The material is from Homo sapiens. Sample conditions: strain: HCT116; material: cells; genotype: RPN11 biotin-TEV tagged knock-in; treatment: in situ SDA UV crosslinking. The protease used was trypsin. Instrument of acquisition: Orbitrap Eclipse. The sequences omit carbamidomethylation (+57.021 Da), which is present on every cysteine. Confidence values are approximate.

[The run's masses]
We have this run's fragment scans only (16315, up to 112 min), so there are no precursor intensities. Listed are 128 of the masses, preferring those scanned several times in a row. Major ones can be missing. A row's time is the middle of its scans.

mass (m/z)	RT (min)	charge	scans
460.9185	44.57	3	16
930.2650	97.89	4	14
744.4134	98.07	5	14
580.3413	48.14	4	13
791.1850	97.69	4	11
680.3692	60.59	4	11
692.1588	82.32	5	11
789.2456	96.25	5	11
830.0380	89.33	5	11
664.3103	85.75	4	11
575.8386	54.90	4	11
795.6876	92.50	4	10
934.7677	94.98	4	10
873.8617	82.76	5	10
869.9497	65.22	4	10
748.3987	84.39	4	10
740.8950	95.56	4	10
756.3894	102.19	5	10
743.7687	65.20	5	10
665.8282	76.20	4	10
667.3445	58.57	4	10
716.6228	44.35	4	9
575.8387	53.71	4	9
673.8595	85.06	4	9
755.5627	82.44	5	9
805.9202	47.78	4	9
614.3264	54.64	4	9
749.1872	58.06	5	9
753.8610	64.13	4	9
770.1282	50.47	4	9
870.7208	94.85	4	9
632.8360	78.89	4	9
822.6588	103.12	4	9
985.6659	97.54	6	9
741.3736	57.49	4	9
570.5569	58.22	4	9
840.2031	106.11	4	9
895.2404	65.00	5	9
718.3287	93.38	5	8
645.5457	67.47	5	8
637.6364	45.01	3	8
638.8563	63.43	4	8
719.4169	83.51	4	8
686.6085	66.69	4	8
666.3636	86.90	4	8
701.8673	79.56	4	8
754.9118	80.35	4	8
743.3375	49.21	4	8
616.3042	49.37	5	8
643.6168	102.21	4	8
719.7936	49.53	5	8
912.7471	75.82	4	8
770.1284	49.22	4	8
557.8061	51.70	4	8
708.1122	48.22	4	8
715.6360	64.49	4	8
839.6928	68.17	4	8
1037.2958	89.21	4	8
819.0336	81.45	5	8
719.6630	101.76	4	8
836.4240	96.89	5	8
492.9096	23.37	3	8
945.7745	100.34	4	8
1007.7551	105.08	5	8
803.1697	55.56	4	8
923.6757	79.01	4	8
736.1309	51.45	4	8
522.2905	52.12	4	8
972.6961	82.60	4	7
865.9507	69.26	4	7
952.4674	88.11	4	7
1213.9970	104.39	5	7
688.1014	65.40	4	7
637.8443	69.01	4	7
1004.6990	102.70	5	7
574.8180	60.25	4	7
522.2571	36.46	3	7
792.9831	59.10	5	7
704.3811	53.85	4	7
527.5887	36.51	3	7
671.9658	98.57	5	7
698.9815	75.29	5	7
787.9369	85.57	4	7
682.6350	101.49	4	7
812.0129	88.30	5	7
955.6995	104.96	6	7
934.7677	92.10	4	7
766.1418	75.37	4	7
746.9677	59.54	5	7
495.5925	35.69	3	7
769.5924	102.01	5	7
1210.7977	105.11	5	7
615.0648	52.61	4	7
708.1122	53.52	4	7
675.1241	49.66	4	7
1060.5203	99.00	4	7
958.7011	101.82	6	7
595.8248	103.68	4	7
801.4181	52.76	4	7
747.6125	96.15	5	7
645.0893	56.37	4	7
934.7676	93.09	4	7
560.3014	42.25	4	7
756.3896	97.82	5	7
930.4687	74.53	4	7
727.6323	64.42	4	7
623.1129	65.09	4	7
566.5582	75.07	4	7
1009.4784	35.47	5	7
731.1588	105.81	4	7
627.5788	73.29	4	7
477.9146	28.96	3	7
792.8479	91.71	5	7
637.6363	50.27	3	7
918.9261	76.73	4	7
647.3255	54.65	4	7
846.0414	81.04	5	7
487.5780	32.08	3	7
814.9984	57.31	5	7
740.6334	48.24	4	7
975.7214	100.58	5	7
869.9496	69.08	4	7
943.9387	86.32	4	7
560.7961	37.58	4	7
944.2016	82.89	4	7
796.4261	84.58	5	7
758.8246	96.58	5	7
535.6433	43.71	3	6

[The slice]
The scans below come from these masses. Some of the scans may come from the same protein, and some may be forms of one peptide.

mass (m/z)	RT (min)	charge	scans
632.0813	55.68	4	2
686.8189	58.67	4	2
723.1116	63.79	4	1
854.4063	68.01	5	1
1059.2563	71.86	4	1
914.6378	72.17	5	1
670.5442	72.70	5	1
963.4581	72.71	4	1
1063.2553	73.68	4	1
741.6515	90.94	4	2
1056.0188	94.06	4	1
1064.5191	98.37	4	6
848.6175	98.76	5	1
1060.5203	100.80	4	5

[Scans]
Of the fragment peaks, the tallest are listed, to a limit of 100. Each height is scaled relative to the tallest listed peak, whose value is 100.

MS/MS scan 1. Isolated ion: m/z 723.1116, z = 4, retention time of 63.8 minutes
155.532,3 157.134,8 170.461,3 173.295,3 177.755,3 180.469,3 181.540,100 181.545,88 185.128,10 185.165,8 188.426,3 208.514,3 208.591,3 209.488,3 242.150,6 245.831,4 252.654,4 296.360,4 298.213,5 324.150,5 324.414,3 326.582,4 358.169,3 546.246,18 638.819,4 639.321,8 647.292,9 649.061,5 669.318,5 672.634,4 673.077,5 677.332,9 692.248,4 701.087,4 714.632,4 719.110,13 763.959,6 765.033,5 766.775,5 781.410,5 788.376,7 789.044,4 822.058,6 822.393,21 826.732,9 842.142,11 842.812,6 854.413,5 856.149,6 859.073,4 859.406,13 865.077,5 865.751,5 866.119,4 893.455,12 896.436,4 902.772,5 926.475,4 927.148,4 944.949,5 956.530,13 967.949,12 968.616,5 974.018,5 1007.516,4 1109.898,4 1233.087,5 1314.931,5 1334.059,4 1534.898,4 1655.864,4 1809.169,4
Top candidate: ALLQTASSLAPHMYEPHFNFATISDK
Match confidence: favoured, 75%
Source protein: Tetratricopeptide repeat protein 8 (TTC8, Q8TAM2), if the peptide is right
Peak labels: 157.134 a2, 185.128 b2, 298.213 b3, 638.819 y11++, 781.410 y7, 788.376 y21+++, 822.058 y22+++

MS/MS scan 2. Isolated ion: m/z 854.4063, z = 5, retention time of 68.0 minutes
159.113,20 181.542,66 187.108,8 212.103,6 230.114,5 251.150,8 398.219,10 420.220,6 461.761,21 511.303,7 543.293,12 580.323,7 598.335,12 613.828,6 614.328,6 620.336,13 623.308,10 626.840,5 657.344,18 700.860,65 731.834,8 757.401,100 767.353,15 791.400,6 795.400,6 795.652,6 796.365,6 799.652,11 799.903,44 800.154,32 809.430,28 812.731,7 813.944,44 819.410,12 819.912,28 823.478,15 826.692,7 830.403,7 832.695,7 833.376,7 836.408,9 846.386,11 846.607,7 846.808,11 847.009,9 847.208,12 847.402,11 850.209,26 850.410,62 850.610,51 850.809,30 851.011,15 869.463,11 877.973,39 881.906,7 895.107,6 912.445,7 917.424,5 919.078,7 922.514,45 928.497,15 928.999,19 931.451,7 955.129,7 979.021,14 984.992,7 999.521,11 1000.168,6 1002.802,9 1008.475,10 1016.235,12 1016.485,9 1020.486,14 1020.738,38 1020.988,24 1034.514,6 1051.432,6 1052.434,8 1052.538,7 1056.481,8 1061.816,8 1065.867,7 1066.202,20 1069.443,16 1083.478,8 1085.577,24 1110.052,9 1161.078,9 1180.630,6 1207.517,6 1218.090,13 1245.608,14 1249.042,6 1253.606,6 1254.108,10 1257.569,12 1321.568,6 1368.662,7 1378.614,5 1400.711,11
Top candidate: IHFISPNIYCCGAGTAADTDM(+15.99)TTQLISSNLELHSLSTGR
Match confidence: secure, 99%
Source protein: Proteasome subunit beta type-7 (PSMB7, Q99436)
Peak labels: 212.103 internal-PN, 230.114 internal-TQ, 251.150 b2, 398.219 b3, 420.220 y4, 461.761 b8++, 511.303 b4, 543.293 b9++, 580.323 b5-H2O, 598.335 b5, 613.828 y11++, 614.328 y11++ M+1, 620.336 y6, 623.308 b10++, 657.344 y12++, 700.860 y13++, 731.834 b12++, 757.401 y7, 767.353 b13++, 809.430 b7, 813.944 y15++, 846.386 b15++, 850.809 p-H2O^5, 851.011 p-H2O^5 M+1, 869.463 y16-NH3++, 877.973 y16++, 881.906 b16++, 912.445 y26+++, 917.424 b17++, 922.514 b8, 928.497 y17++, 928.999 y17++ M+1, 955.129 y28+++, 979.021 y18++, 999.521 y9, 1008.475 y29+++, 1052.538 y19++, 1061.816 y30+++, 1085.577 b9, 1110.052 y20++, 1218.090 y22++, 1245.608 b10, 1253.606 y23++, 1254.108 y23++ M+1, 1321.568 b24++, 1400.711 y13

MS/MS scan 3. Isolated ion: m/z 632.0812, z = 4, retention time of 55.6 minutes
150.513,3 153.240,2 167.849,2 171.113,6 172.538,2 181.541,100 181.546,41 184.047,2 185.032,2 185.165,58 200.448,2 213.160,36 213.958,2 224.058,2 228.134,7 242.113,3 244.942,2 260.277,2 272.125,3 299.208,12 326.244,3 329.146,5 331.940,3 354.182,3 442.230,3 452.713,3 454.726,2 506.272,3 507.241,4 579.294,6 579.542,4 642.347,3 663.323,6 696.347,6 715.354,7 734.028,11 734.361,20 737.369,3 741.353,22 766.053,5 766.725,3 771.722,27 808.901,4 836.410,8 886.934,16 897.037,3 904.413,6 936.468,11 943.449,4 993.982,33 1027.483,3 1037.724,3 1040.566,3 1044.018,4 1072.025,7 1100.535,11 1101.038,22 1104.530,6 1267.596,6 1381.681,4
Top candidate: LVLGGVDVTGPHLYSIYPHGSTDK
Match confidence: secure, 99%
Source protein: Proteasome subunit beta type-7 (PSMB7, Q99436)
Peak labels: 171.113 internal-LG, 185.165 a2, 213.160 b2, 228.134 internal-LGG, 272.125 internal-GVD, 326.244 b3, 329.146 internal-GGVD, 452.713 y8++, 507.241 y5, 734.028 y21+++, 734.361 y21+++ M+1, 741.353 y7, 771.722 y22+++, 836.410 y15++, 886.934 y16++, 904.413 y8, 936.468 y17++, 993.982 y18++, 1072.025 y20++, 1100.535 y21++, 1101.038 y21++ M+1, 1104.530 y10, 1267.596 y11

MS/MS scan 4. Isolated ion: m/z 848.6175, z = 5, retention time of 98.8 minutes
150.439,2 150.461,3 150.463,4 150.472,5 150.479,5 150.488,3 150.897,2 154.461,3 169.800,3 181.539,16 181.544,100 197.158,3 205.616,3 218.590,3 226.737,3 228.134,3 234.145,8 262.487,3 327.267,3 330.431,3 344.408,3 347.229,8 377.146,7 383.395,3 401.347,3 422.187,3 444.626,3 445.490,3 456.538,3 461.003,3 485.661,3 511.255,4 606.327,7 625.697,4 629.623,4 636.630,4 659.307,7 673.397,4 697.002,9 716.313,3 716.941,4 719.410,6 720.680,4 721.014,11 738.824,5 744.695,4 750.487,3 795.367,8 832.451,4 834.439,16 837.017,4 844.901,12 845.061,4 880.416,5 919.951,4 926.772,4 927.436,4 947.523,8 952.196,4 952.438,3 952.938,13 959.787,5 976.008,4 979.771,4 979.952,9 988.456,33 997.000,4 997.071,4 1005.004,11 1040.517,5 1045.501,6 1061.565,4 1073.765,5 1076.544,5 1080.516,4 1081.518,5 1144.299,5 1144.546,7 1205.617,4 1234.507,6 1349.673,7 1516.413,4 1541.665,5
Top candidate: FRPDMEEEEAKNLVSEAIAAGIFNDLGSGSNIDLCVISK
Match confidence: secure, 99%
Source protein: Proteasome subunit beta type-7 (PSMB7, Q99436)
Peak labels: 234.145 y2, 347.229 y3, 377.146 internal-FND, 606.327 y5, 659.307 b17+++, 697.002 b18+++, 719.410 y6, 720.680 b19+++, 738.824 b12++, 795.367 b13++, 834.439 y7, 844.901 b14++, 919.951 y17++, 947.523 y8, 952.938 b16++, 979.952 b17-NH3++, 988.456 b17++, 1005.004 y19++, 1040.517 y20++, 1061.565 y9, 1080.516 b19++, 1144.546 b21++, 1205.617 y11, 1234.507 b10, 1349.673 y13

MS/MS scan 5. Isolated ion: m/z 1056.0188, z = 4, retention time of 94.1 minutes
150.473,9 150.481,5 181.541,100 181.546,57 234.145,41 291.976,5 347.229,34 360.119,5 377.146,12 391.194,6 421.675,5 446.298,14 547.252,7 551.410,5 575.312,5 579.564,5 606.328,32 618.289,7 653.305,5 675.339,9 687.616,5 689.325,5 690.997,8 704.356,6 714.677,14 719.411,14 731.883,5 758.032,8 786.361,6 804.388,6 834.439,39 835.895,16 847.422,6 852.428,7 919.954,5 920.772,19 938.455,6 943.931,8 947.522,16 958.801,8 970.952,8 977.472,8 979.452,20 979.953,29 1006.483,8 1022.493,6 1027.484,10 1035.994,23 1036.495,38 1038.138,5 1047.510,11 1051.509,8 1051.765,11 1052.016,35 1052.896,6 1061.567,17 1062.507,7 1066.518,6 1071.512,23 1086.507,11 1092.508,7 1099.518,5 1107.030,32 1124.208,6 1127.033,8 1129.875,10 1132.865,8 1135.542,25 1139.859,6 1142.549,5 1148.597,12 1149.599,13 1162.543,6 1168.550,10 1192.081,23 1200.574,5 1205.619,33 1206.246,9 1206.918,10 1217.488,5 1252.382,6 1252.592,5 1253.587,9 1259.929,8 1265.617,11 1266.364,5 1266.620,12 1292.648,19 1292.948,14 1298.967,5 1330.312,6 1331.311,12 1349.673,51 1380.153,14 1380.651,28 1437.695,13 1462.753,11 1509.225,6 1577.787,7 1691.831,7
Top candidate: FRPD(-18.01)MEEEEAKNLVSEAIAAGIFNDLGSGSNIDLCVISK
Match confidence: outside chance, 20%
Alternative assignments: FRPDMEEE(-18.01)EAKNLVSEAIAAGIFNDLGSGSNIDLCVISK, outside chance, 15%; FRPDMEEEE(-18.01)AKNLVSEAIAAGIFNDLGSGSNIDLCVISK, outside chance, 15%; FRPDME(-18.01)EEEAKNLVSEAIAAGIFNDLGSGSNIDLCVISK, outside chance, 15%
Same sequence; the site is what is uncertain.
Source protein: Proteasome subunit beta type-7 (PSMB7, Q99436), if the peptide is right
Peak labels under the best match: 234.145 y2, 347.229 y3, 377.146 internal-FND, 446.298 y4, 606.328 y5, 653.305 b17+++, 675.339 y13++, 690.997 b18+++, 714.677 b19+++, 719.411 y6, 731.883 y14++, 786.361 b13++, 834.439 y7, 835.895 b14++, 919.954 y17++, 943.931 b16++, 947.522 y8, 979.452 b17++, 979.953 b17++ M+1, 1027.484 b18-NH3++, 1035.994 b18++, 1036.495 b18++ M+1, 1051.509 p-H2O++++, 1051.765 p-NH3++++, 1052.016 p-NH3++++ M+1, 1061.567 y9, 1062.507 b19-H2O++, 1071.512 b19++, 1107.030 b20++, 1127.033 b21-NH3++, 1129.875 b32+++, 1135.542 b21++, 1148.597 y10, 1149.599 y10 M+1, 1192.081 b22++, 1205.619 y11, 1265.617 b23++, 1292.648 y12, 1349.673 y13, 1380.153 b25++, 1380.651 b25++ M+1, 1462.753 y14, 1577.787 y15, 1691.831 y16

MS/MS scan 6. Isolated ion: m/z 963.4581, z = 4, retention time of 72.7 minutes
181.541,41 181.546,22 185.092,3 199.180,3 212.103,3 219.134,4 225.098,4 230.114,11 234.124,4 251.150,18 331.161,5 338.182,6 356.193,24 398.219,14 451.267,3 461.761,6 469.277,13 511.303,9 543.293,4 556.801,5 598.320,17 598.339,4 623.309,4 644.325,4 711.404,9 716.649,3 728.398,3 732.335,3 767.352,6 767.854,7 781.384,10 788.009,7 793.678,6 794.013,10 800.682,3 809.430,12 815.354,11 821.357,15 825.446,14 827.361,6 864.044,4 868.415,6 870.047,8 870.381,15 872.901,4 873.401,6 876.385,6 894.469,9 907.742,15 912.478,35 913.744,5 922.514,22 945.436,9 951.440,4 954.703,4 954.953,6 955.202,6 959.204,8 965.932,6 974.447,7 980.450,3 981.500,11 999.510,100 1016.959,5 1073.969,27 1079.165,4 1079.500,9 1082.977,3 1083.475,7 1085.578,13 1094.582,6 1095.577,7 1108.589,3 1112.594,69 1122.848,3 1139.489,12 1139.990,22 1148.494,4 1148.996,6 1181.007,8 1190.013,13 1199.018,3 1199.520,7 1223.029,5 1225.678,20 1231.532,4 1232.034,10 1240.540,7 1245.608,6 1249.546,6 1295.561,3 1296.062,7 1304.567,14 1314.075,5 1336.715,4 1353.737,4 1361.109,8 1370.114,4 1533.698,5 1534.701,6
Compared with scan 2, this peptide measures about 417.19 Da lighter. Shared peaks include that scan's b7, b8, b8++, b9, b9++, b10, b10++ and b13++.
Top candidate: IHFISPNIYCCGAGTAADTDMTTQLISSNLELHSL
Match confidence: secure, 99%
Source protein: Proteasome subunit beta type-7 (PSMB7, Q99436)
Peak labels: 185.092 internal-SP, 212.103 internal-PN, 219.134 y2, 225.098 internal-HS, 230.114 internal-TQ, 251.150 b2, 331.161 internal-TTQ, 338.182 y3-H2O, 356.193 y3, 398.219 b3, 451.267 y4-H2O, 461.761 b8++, 469.277 y4, 511.303 b4, 543.293 b9++, 556.801 y10++, 598.320 y5, 598.339 b5, 623.309 b10++, 711.404 y6, 767.352 b13++, 767.854 b13++ M+1, 809.430 b7, 825.446 y7, 872.901 b16-H2O++, 873.401 b16-H2O++ M+1, 894.469 y8-H2O, 912.478 y8, 922.514 b8, 959.204 p-NH3++++, 965.932 b18-H2O++, 981.500 y9-H2O, 999.510 y9, 1073.969 b20-H2O++, 1082.977 b20++, 1083.475 b20++ M+1, 1085.578 b9, 1094.582 y10-H2O, 1095.577 y10-NH3, 1112.594 y10, 1139.489 b21-H2O++, 1139.990 b21-NH3++, 1148.494 b21++, 1148.996 b21++ M+1, 1190.013 b22-H2O++, 1199.018 b22++, 1199.520 b22++ M+1, 1225.678 y11, 1240.540 b23-H2O++, 1245.608 b10, 1249.546 b23++, 1304.567 b24-H2O++, 1336.715 y12-NH3, 1353.737 y12, 1361.109 b25-H2O++, 1370.114 b25++, 1533.698 b13, 1534.701 b13 M+1

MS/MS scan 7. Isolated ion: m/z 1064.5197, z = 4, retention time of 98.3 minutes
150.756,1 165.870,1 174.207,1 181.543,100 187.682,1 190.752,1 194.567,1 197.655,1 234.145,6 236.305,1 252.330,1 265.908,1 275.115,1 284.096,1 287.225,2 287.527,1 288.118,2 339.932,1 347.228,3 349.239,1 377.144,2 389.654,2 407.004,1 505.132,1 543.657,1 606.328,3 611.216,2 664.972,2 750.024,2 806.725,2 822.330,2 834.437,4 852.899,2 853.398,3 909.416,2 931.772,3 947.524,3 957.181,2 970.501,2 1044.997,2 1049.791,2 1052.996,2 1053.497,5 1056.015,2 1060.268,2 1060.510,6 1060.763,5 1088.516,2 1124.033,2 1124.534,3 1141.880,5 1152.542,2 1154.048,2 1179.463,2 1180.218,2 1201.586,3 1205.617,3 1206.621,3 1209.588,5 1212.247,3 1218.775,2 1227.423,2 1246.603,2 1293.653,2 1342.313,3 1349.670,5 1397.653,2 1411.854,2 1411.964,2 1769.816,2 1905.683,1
Relative to scan 4, the neutral mass is about 16.00 Da heavier. Recurring here: scan 4's y2, y3, y5, y7, y8, y11 and y13. Shifted by that mass, divided by the ion's charge: that scan's b14++ to 852.899, b19++ to 1088.516, b21++ to 1152.542.
Top candidate: FRPDM(+15.99)EEEEAKNLVSEAIAAGIFNDLGSGSNIDLCVISK
Match confidence: probable, 90%
Source protein: Proteasome subunit beta type-7 (PSMB7, Q99436)
Peak labels: 234.145 y2, 347.228 y3, 606.328 y5, 834.437 y7, 852.899 b14++, 853.398 b14++ M+1, 931.772 b25+++, 947.524 y8, 1052.996 b18++, 1053.497 b18++ M+1, 1060.268 p-NH3++++, 1060.510 p-NH3++++ M+1, 1060.763 p-NH3++++ M+2, 1088.516 b19++, 1124.033 b20++, 1124.534 b20++ M+1, 1152.542 b21++, 1179.463 b9, 1205.617 y11, 1206.621 y11 M+1, 1349.670 y13

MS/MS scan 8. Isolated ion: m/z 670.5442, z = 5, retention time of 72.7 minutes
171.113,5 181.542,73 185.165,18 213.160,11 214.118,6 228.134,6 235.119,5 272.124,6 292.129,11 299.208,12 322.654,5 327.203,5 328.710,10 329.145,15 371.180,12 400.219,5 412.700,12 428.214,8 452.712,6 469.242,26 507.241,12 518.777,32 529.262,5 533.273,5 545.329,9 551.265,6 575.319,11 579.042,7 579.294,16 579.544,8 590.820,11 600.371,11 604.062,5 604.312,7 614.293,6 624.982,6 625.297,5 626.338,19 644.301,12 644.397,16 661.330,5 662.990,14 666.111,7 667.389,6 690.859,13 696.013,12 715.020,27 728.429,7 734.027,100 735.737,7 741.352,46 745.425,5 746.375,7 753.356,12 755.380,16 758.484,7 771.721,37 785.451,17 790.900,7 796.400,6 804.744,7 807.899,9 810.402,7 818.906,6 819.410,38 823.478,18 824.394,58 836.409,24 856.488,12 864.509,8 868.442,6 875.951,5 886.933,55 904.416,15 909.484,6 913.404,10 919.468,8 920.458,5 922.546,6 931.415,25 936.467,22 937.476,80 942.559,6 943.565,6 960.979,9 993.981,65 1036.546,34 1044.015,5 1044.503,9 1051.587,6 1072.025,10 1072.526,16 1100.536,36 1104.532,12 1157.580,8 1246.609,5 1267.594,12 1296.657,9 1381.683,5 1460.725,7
Relative to scan 3, this peptide measures about 823.39 Da heavier. Recurring here: that scan's y15++, y16++, y17++, y18++, y20++, y21++, y21+++ and y22+++. Moved by the same mass: that scan's b2 to 1036.546 (b10 here).
Top candidate: YQGYIGAALVLGGVDVTGPHLYSIYPHGSTDK
Match confidence: secure, 99%
Source protein: Proteasome subunit beta type-7 (PSMB7, Q99436)
Peak labels: 171.113 internal-IG, 185.165 internal-LV-CO, 213.160 internal-LV, 214.118 internal-GGV, 228.134 internal-LGG, 235.119 internal-PH, 272.124 internal-GVD, 292.129 b2, 322.654 y6++, 327.203 internal-VLGG, 329.145 internal-GGVD, 371.180 y7++, 452.712 y8++, 507.241 y5, 625.297 b5, 644.301 y6, 662.990 y18+++, 696.013 y19+++, 715.020 y20+++, 734.027 y21+++, 741.352 y7, 753.356 b7, 771.721 y22+++, 796.400 a8, 804.744 y23+++, 807.899 y14++, 824.394 b8, 836.409 y15++, 886.933 y16++, 904.416 y8, 909.484 a9, 919.468 b9-H2O, 920.458 b9-NH3, 936.467 y17++, 937.476 b9, 993.981 y18++, 1036.546 b10, 1072.025 y20++, 1072.526 y20++ M+1, 1100.536 y21++, 1104.532 y10, 1267.594 y11

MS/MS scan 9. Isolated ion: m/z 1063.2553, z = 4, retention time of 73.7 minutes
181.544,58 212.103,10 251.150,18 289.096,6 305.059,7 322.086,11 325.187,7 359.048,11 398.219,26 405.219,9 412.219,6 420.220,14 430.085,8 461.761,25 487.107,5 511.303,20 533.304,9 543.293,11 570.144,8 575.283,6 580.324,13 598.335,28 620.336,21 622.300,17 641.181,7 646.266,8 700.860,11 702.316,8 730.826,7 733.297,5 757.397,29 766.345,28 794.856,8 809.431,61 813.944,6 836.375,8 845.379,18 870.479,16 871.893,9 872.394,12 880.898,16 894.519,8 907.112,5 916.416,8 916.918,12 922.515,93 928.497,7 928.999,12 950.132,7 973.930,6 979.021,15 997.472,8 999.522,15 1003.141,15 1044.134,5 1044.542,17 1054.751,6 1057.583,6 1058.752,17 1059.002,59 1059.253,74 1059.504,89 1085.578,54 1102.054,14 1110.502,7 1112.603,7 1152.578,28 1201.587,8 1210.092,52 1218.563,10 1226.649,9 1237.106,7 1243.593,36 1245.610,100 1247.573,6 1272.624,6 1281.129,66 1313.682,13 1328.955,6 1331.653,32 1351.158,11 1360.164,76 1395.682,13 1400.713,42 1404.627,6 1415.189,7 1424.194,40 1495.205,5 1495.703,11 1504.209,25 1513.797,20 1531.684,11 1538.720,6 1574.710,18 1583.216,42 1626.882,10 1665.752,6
Top candidate: IHFISP(+15.99)NIYCCGAGT(-18.01)AADTDMTTQLISSNLELHSLSTGR
Match confidence: outside chance, 25%
Alternative assignments: IHFISPNIYCCGAGT(-18.01)AADTDM(+15.99)TTQLISSNLELHSLSTGR, outside chance, 20%; IHFISPNIYCCGAGTAADT(-18.01)DM(+15.99)TTQLISSNLELHSLSTGR, outside chance, 20%; IHFISPNIYCCGAGTAAD(-18.01)TDM(+15.99)TTQLISSNLELHSLSTGR, outside chance, 10%
Same sequence; the site is what is uncertain.
Source protein: Proteasome subunit beta type-7 (PSMB7, Q99436), if the peptide is right
Peak labels under the best match: 212.103 internal-AGT(-18.01), 251.150 b2, 289.096 internal-CGA, 398.219 b3, 420.220 y4, 511.303 b4, 533.304 y5, 580.324 b5-H2O, 598.335 b5, 620.336 y6, 622.300 b10-H2O++, 700.860 y13++, 702.316 b11-H2O++, 730.826 b12-H2O++, 757.397 y7, 766.345 b13-H2O++, 794.856 b14-H2O++, 813.944 y15++, 836.375 b15-H2O++, 845.379 b15++, 870.479 y8, 871.893 b16-H2O++, 872.394 b16-H2O++ M+1, 880.898 b16++, 916.416 b17++, 916.918 b17++ M+1, 928.497 y17++, 928.999 y17++ M+1, 973.930 b18++, 979.021 y18++, 999.522 y9, 1044.542 y19++, 1058.752 p-H2O++++, 1059.002 p-NH3++++, 1059.253 p-NH3++++ M+1, 1059.504 p-NH3++++ M+2, 1102.054 y20++, 1112.603 y10, 1152.578 y21++, 1201.587 y22-NH3++, 1210.092 y22++, 1226.649 y11, 1237.106 y23-NH3++, 1243.593 b10-H2O, 1245.610 y23++, 1272.624 y24-NH3++, 1281.129 y24++, 1313.682 y12, 1351.158 y26++, 1400.713 y13, 1415.189 y28++, 1495.205 y29++, 1495.703 y29++ M+1, 1513.797 y14, 1531.684 b13-H2O, 1626.882 y15

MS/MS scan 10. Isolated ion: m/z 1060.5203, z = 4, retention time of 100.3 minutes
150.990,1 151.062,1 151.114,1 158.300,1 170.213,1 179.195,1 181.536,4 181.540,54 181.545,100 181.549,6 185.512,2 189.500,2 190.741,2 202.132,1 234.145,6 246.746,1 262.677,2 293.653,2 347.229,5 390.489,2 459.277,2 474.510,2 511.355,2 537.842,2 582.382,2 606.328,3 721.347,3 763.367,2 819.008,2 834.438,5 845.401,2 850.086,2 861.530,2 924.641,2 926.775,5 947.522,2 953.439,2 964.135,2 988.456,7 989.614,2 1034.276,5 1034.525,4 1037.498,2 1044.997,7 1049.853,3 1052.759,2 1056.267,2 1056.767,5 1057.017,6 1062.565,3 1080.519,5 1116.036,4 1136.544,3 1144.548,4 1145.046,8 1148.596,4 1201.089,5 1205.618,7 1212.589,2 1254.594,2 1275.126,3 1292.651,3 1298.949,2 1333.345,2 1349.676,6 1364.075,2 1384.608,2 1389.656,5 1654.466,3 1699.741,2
Same neutral mass as scan 4, at another charge, but 2 min later. Recurring here: scan 4's b21++, y2, y3, y5, y7, y8, y11 and y13.
Top candidate: FRPDMEEEEAKNLVSEAIAAGIFNDLGSGSNIDLCVISK
Match confidence: probable, 90%
Source protein: Proteasome subunit beta type-7 (PSMB7, Q99436)
Peak labels: 234.145 y2, 347.229 y3, 606.328 y5, 763.367 b21+++, 834.438 y7, 850.086 b23+++, 947.522 y8, 964.135 b26+++, 988.456 b17++, 1044.997 b18++, 1056.267 p-NH3++++, 1080.519 b19++, 1116.036 b20++, 1144.548 b21++, 1145.046 b21++ M+1, 1148.596 y10, 1201.089 b22++, 1205.618 y11, 1292.651 y12, 1349.676 y13

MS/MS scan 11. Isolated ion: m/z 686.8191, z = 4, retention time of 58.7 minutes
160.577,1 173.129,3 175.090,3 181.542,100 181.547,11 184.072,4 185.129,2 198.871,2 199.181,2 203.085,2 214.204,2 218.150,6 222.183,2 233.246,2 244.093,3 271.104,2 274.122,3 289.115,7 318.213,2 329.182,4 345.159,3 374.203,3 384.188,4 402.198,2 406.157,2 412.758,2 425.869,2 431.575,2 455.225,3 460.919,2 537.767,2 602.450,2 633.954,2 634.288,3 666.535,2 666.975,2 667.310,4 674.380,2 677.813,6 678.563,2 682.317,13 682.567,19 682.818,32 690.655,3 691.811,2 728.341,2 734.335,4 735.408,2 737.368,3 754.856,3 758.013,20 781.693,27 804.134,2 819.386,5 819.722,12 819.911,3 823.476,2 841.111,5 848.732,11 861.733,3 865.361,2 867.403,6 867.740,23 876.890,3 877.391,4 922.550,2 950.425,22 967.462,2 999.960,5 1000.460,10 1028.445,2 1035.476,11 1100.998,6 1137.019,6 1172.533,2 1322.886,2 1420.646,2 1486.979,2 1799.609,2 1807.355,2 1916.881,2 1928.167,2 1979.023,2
Top candidate: GSGSLAAMAVFEDKFRPDMEEEEAK
Match confidence: secure, 99%
Source protein: Proteasome subunit beta type-7 (PSMB7, Q99436)
Peak labels: 175.090 internal-AM-CO, 184.072 b3-H2O, 185.129 internal-LA, 203.085 internal-AM, 218.150 y2, 271.104 b4-H2O, 274.122 internal-AAM, 289.115 b4, 329.182 y3-H2O, 345.159 internal-AAMA, 374.203 a5, 384.188 b5-H2O, 402.198 b5, 455.225 b6-H2O, 633.954 y15+++, 634.288 y15+++ M+1, 666.975 y16+++, 667.310 y16+++ M+1, 682.317 p-H2O++++, 682.567 p-NH3++++, 682.818 p-NH3++++ M+1, 690.655 y17+++, 728.341 b9-H2O, 754.856 y12++, 758.013 y19+++, 781.693 y20+++, 819.386 y21+++, 819.722 y21+++ M+1, 865.361 y7, 867.403 y23+++, 876.890 y14++, 877.391 y14++ M+1, 950.425 y15++, 999.960 y16++, 1000.460 y16++ M+1, 1035.476 y17++, 1100.998 y18++

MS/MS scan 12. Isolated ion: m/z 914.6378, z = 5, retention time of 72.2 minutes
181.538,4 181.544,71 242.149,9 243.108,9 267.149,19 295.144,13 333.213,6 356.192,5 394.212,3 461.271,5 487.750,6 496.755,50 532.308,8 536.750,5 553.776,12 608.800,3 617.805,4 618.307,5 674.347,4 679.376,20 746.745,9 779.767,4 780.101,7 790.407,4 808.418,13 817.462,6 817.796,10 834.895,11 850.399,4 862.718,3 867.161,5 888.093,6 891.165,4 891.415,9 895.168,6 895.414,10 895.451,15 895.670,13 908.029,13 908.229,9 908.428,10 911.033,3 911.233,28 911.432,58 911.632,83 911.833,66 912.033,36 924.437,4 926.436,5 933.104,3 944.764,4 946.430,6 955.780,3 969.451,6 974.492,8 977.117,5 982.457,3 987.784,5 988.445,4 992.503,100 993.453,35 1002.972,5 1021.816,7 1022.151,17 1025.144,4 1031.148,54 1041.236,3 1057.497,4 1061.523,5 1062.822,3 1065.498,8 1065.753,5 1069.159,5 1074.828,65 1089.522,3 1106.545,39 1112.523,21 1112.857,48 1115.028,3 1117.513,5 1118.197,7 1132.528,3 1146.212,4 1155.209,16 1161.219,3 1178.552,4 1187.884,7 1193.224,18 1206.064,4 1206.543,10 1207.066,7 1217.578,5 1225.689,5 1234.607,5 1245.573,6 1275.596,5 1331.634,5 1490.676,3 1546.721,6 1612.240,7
Top candidate: FFVVDCRPAEQYNAGHLSTAFHLDSDLMLQNPSEFAQSVK
Match confidence: probable, 90%
Source protein: TBC1 domain family member 23 (TBC1D23, Q9NUY8)
Peak labels: 242.149 internal-LQ, 243.108 internal-QN, 267.149 a2, 295.144 b2, 333.213 y3, 356.192 internal-LQN, 394.212 b3, 461.271 y4, 487.750 y9-H2O++, 496.755 y9++, 532.308 y5, 553.776 y10++, 608.800 y11-H2O++, 617.805 y11++, 618.307 y11++ M+1, 674.347 y12++, 679.376 y6, 790.407 y7-H2O, 808.418 y7, 895.451 y8, 911.033 p-H2O^5, 911.233 p-NH3^5, 911.432 p-NH3^5 M+1, 911.632 p-NH3^5 M+2, 911.833 p-NH3^5 M+3, 924.437 b7, 946.430 b16++, 974.492 y9-H2O, 992.503 y9, 993.453 b26+++, 1002.972 b17++, 1031.148 b27+++, 1074.828 b28+++, 1089.522 y10-NH3, 1106.545 y10, 1112.523 b29+++, 1112.857 b29+++ M+1, 1132.528 b20++, 1155.209 b30+++, 1193.224 b31+++, 1206.064 b21++, 1217.578 y11-NH3, 1234.607 y11

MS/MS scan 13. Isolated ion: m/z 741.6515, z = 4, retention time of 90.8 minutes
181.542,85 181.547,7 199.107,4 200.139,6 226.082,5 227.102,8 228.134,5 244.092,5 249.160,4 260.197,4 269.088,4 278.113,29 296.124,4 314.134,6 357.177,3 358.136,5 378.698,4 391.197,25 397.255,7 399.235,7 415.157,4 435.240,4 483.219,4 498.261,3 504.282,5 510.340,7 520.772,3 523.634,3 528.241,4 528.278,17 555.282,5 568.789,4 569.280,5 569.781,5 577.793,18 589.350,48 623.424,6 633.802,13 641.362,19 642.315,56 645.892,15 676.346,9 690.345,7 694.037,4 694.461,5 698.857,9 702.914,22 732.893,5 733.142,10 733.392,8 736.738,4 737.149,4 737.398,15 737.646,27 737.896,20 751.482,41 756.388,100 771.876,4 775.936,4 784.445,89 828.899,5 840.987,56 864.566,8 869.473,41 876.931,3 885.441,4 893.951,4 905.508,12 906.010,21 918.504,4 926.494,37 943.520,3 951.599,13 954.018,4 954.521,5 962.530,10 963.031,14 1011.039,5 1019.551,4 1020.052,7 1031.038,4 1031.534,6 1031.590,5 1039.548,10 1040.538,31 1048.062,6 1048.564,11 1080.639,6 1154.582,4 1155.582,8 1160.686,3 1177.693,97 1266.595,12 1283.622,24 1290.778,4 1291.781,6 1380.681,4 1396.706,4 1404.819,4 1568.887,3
Top candidate: RLEELDLGNNEIYNLPESIGALLHLK
Match confidence: secure, 99%
Source protein: Leucine-rich repeat-containing protein 1 (LRRC1, Q9BTT6)
Peak labels: 199.107 internal-PE-CO, 200.139 internal-NL-CO, 226.082 internal-NE-H2O, 227.102 internal-PE, 228.134 internal-NL, 244.092 internal-NE, 260.197 y2, 278.113 internal-YN, 296.124 internal-PES-H2O, 314.134 internal-PES, 357.177 internal-NEI, 358.136 internal-NNE, 378.698 b6++, 391.197 internal-IYN, 397.255 y3, 399.235 b3, 415.157 internal-GNNE, 435.240 b7++, 504.282 internal-IYNL, 510.340 y4, 520.772 b9++, 528.278 b4, 568.789 b10-H2O++, 569.280 b10-NH3++, 569.781 b10-NH3++ M+1, 577.793 b10++, 589.350 y11++, 623.424 y5, 633.802 b11-NH3++, 641.362 b5, 642.315 b11++, 645.892 y12++, 690.345 b12-NH3++, 694.461 y6, 698.857 b12++, 702.914 y13++, 736.738 y20+++, 737.149 p-H2O++++, 737.398 p-NH3++++, 737.646 p-NH3++++ M+1, 737.896 p-NH3++++ M+2, 751.482 y7, 756.388 b6, 771.876 b13-NH3++, 775.936 y14-NH3++, 784.445 y14++, 828.899 b14-NH3++, 840.987 y15++, 864.566 y8, 869.473 b7, 885.441 b15-NH3++, 893.951 b15++, 905.508 y16++, 906.010 y16++ M+1, 926.494 b8, 951.599 y9, 954.018 y17-NH3++, 954.521 y17-NH3++ M+1, 962.530 y17++, 963.031 y17++ M+1, 1011.039 y18-NH3++, 1019.551 y18++, 1020.052 y18++ M+1, 1039.548 y19-NH3++, 1040.538 b9, 1048.062 y19++, 1048.564 y19++ M+1, 1080.639 y10, 1154.582 b10, 1177.693 y11, 1266.595 b11-NH3, 1283.622 b11, 1290.778 y12, 1291.781 y12 M+1, 1396.706 b12, 1404.819 y13

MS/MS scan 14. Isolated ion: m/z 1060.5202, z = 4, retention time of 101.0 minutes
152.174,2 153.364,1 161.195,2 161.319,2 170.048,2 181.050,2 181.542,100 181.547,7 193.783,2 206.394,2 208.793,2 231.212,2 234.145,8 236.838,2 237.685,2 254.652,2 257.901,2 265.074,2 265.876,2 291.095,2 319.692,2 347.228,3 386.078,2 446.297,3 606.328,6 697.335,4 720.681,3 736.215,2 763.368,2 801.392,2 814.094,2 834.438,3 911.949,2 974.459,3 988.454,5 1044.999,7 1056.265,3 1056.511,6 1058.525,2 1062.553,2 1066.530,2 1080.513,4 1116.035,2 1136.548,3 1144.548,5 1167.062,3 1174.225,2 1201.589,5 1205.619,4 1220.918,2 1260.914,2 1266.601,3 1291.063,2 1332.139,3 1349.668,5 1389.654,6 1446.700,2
The same precursor as scan 10. The peaks in common include scan 10's b21++, b21+++, y2, y3, y5, y7, y11 and y13.
Top candidate: FRPDMEEEEAKNLVSEAIAAGIFNDLGSGSNIDLCVISK
Match confidence: probable, 90%
Source protein: Proteasome subunit beta type-7 (PSMB7, Q99436)
Peak labels: 234.145 y2, 347.228 y3, 446.297 y4, 606.328 y5, 720.681 b19+++, 763.368 b21+++, 834.438 y7, 988.454 b17++, 1044.999 b18++, 1056.265 p-NH3++++, 1056.511 p-NH3++++ M+1, 1080.513 b19++, 1116.035 b20++, 1144.548 b21++, 1174.225 b33+++, 1205.619 y11, 1349.668 y13

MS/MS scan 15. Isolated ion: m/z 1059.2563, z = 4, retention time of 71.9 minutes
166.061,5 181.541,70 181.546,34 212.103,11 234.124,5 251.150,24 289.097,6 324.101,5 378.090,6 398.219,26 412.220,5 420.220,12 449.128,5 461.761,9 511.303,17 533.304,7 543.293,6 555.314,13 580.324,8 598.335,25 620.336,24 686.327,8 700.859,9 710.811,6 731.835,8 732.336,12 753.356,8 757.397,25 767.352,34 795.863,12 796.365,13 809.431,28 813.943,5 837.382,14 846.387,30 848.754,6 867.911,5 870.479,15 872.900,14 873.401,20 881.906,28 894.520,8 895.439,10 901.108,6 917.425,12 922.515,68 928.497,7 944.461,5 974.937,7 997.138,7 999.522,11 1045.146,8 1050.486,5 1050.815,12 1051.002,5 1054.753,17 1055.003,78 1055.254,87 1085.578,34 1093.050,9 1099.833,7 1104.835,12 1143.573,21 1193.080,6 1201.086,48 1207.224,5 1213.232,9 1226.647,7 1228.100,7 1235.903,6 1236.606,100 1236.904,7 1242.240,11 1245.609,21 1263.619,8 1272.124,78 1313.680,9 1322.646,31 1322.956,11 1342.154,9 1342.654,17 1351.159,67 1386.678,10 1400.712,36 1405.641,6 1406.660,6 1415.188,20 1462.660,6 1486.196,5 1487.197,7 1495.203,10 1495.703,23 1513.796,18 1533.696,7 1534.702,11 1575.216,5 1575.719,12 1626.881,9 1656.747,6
Top candidate: IHFISPNIYCCGAGTAADTDMT(-18.01)TQLISSNLELHSLSTGR
Match confidence: uncertain, 50%
Alternative assignments: IHFISPNIYCCGAGTAADTD(-18.01)MTTQLISSNLELHSLSTGR, outside chance, 25%; IHFISPNIYCCGAGTAADT(-18.01)DMTTQLISSNLELHSLSTGR, outside chance, 5%
Same sequence; the site is what is uncertain.
Source protein: Proteasome subunit beta type-7 (PSMB7, Q99436)
Peak labels under the best match: 212.103 internal-PN, 251.150 b2, 289.097 internal-CGA, 324.101 internal-YC, 378.090 internal-CCG, 398.219 b3, 412.220 internal-ISPN, 420.220 y4, 449.128 internal-CCGA, 461.761 b8++, 511.303 b4, 533.304 y5, 543.293 b9++, 580.324 b5-H2O, 598.335 b5, 620.336 y6, 700.859 y13++, 731.835 b12++, 732.336 b12++ M+1, 757.397 y7, 767.352 b13++, 795.863 b14++, 796.365 b14++ M+1, 809.431 b7, 813.943 y15++, 837.382 b15-H2O++, 846.387 b15++, 870.479 y8, 872.900 b16-H2O++, 873.401 b16-H2O++ M+1, 881.906 b16++, 894.520 a8, 901.108 y26+++, 917.425 b17++, 922.515 b8, 928.497 y17++, 974.937 b18++, 997.138 y29+++, 999.522 y9, 1050.486 y30+++, 1050.815 y30+++ M+1, 1054.753 p-H2O++++, 1055.003 p-NH3++++, 1055.254 p-NH3++++ M+1, 1085.578 b9, 1093.050 y20++, 1104.835 y31+++, 1143.573 y21++, 1201.086 y22++, 1226.647 y11, 1228.100 y23-NH3++, 1236.606 y23++, 1245.609 b10, 1263.619 y24-NH3++, 1272.124 y24++, 1313.680 y12, 1322.646 y25++, 1342.154 y26-H2O++, 1342.654 y26-NH3++, 1351.159 y26++, 1386.678 y27++, 1400.712 y13, 1405.641 b11, 1415.188 y28++, 1462.660 b12, 1486.196 y29-H2O++, 1495.203 y29++, 1495.703 y29++ M+1, 1513.796 y14, 1533.696 b13, 1534.702 b13 M+1, 1575.216 y30++, 1575.719 y30++ M+1, 1626.881 y15, 1656.747 y31++

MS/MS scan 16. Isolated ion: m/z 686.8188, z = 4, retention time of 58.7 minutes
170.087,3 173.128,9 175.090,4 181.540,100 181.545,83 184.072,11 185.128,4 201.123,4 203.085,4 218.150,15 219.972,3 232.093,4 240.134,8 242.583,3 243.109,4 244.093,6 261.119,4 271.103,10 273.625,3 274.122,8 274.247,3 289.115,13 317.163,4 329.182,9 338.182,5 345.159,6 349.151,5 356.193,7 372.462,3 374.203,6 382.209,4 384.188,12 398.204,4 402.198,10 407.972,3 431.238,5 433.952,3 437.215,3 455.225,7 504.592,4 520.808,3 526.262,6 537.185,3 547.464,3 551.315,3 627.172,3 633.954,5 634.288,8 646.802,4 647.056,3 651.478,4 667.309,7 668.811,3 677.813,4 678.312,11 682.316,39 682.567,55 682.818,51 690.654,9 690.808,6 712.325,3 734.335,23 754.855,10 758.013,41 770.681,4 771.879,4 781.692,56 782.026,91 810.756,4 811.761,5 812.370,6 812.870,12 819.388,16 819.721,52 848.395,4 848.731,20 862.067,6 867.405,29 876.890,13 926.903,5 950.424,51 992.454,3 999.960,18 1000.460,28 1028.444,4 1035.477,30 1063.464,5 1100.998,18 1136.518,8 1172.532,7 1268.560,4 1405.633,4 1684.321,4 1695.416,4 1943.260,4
The same precursor as scan 11 and at about the same time. Shared peaks include scan 11's y16++, y17++, y17+++, y18++, y19+++, y20+++, y21+++ and y23+++.
Top candidate: GSGSLAAMAVFEDKFRPDMEEEEAK
Match confidence: secure, 99%
Source protein: Proteasome subunit beta type-7 (PSMB7, Q99436)
Peak labels: 175.090 internal-AM-CO, 184.072 b3-H2O, 185.128 internal-LA, 201.123 y2-NH3, 203.085 internal-AM, 218.150 y2, 232.093 internal-SGS, 261.119 a4, 271.103 b4-H2O, 274.122 internal-AAM, 289.115 b4, 329.182 y3-H2O, 345.159 internal-AAMA, 374.203 a5, 384.188 b5-H2O, 402.198 b5, 455.225 b6-H2O, 526.262 b7-H2O, 633.954 y15+++, 634.288 y15+++ M+1, 682.316 p-H2O++++, 682.567 p-NH3++++, 682.818 p-NH3++++ M+1, 690.654 y17+++, 690.808 y11++, 754.855 y12++, 758.013 y19+++, 781.692 y20+++, 782.026 y20+++ M+1, 812.370 y13++, 819.388 y21+++, 848.395 y22+++, 867.405 y23+++, 876.890 y14++, 950.424 y15++, 999.960 y16++, 1000.460 y16++ M+1, 1035.477 y17++, 1100.998 y18++, 1136.518 y19++

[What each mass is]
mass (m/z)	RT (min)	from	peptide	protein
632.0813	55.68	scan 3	LVLGGVDVTGPHLYSIYPHGSTDK	PSMB7
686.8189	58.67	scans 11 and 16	GSGSLAAMAVFEDKFRPDMEEEEAK	PSMB7
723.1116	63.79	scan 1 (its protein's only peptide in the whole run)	ALLQTASSLAPHMYEPHFNFATISDK (uncertain)	TTC8, if the peptide is right (rests on one peptide)
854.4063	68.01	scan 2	IHFISPNIYCCGAGTAADTDM(+15.99)TTQLISSNLELHSLSTGR	PSMB7
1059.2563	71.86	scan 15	IHFISPNIYCCGAGTAADTDMT(-18.01)TQLISSNLELHSLSTGR (site uncertain)	PSMB7
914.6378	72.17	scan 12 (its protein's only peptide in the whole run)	FFVVDCRPAEQYNAGHLSTAFHLDSDLMLQNPSEFAQSVK	TBC1D23 (rests on one peptide)
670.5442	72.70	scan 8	YQGYIGAALVLGGVDVTGPHLYSIYPHGSTDK	PSMB7
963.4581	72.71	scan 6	IHFISPNIYCCGAGTAADTDMTTQLISSNLELHSL	PSMB7
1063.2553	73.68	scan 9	IHFISP(+15.99)NIYCCGAGT(-18.01)AADTDMTTQLISSNLELHSLSTGR (only a guess)	PSMB7, if the peptide is right
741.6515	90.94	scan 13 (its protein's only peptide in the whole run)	RLEELDLGNNEIYNLPESIGALLHLK	LRRC1 (rests on one peptide)
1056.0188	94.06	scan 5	FRPD(-18.01)MEEEEAKNLVSEAIAAGIFNDLGSGSNIDLCVISK (only a guess)	PSMB7, if the peptide is right
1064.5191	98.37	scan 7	FRPDM(+15.99)EEEEAKNLVSEAIAAGIFNDLGSGSNIDLCVISK	PSMB7
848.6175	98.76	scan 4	FRPDMEEEEAKNLVSEAIAAGIFNDLGSGSNIDLCVISK	PSMB7
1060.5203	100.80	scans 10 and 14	FRPDMEEEEAKNLVSEAIAAGIFNDLGSGSNIDLCVISK	PSMB7

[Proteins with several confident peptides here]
- Scans 2, 3, 4, 6, 7, 8, 10, 11, 14, 15 and 16: 6 peptides of Proteasome subunit beta type-7 (PSMB7, Q99436). These scans cover residues 77-115, 133-164 and 171-223 of its 277 residues. Scans 5 and 9 may belong here too.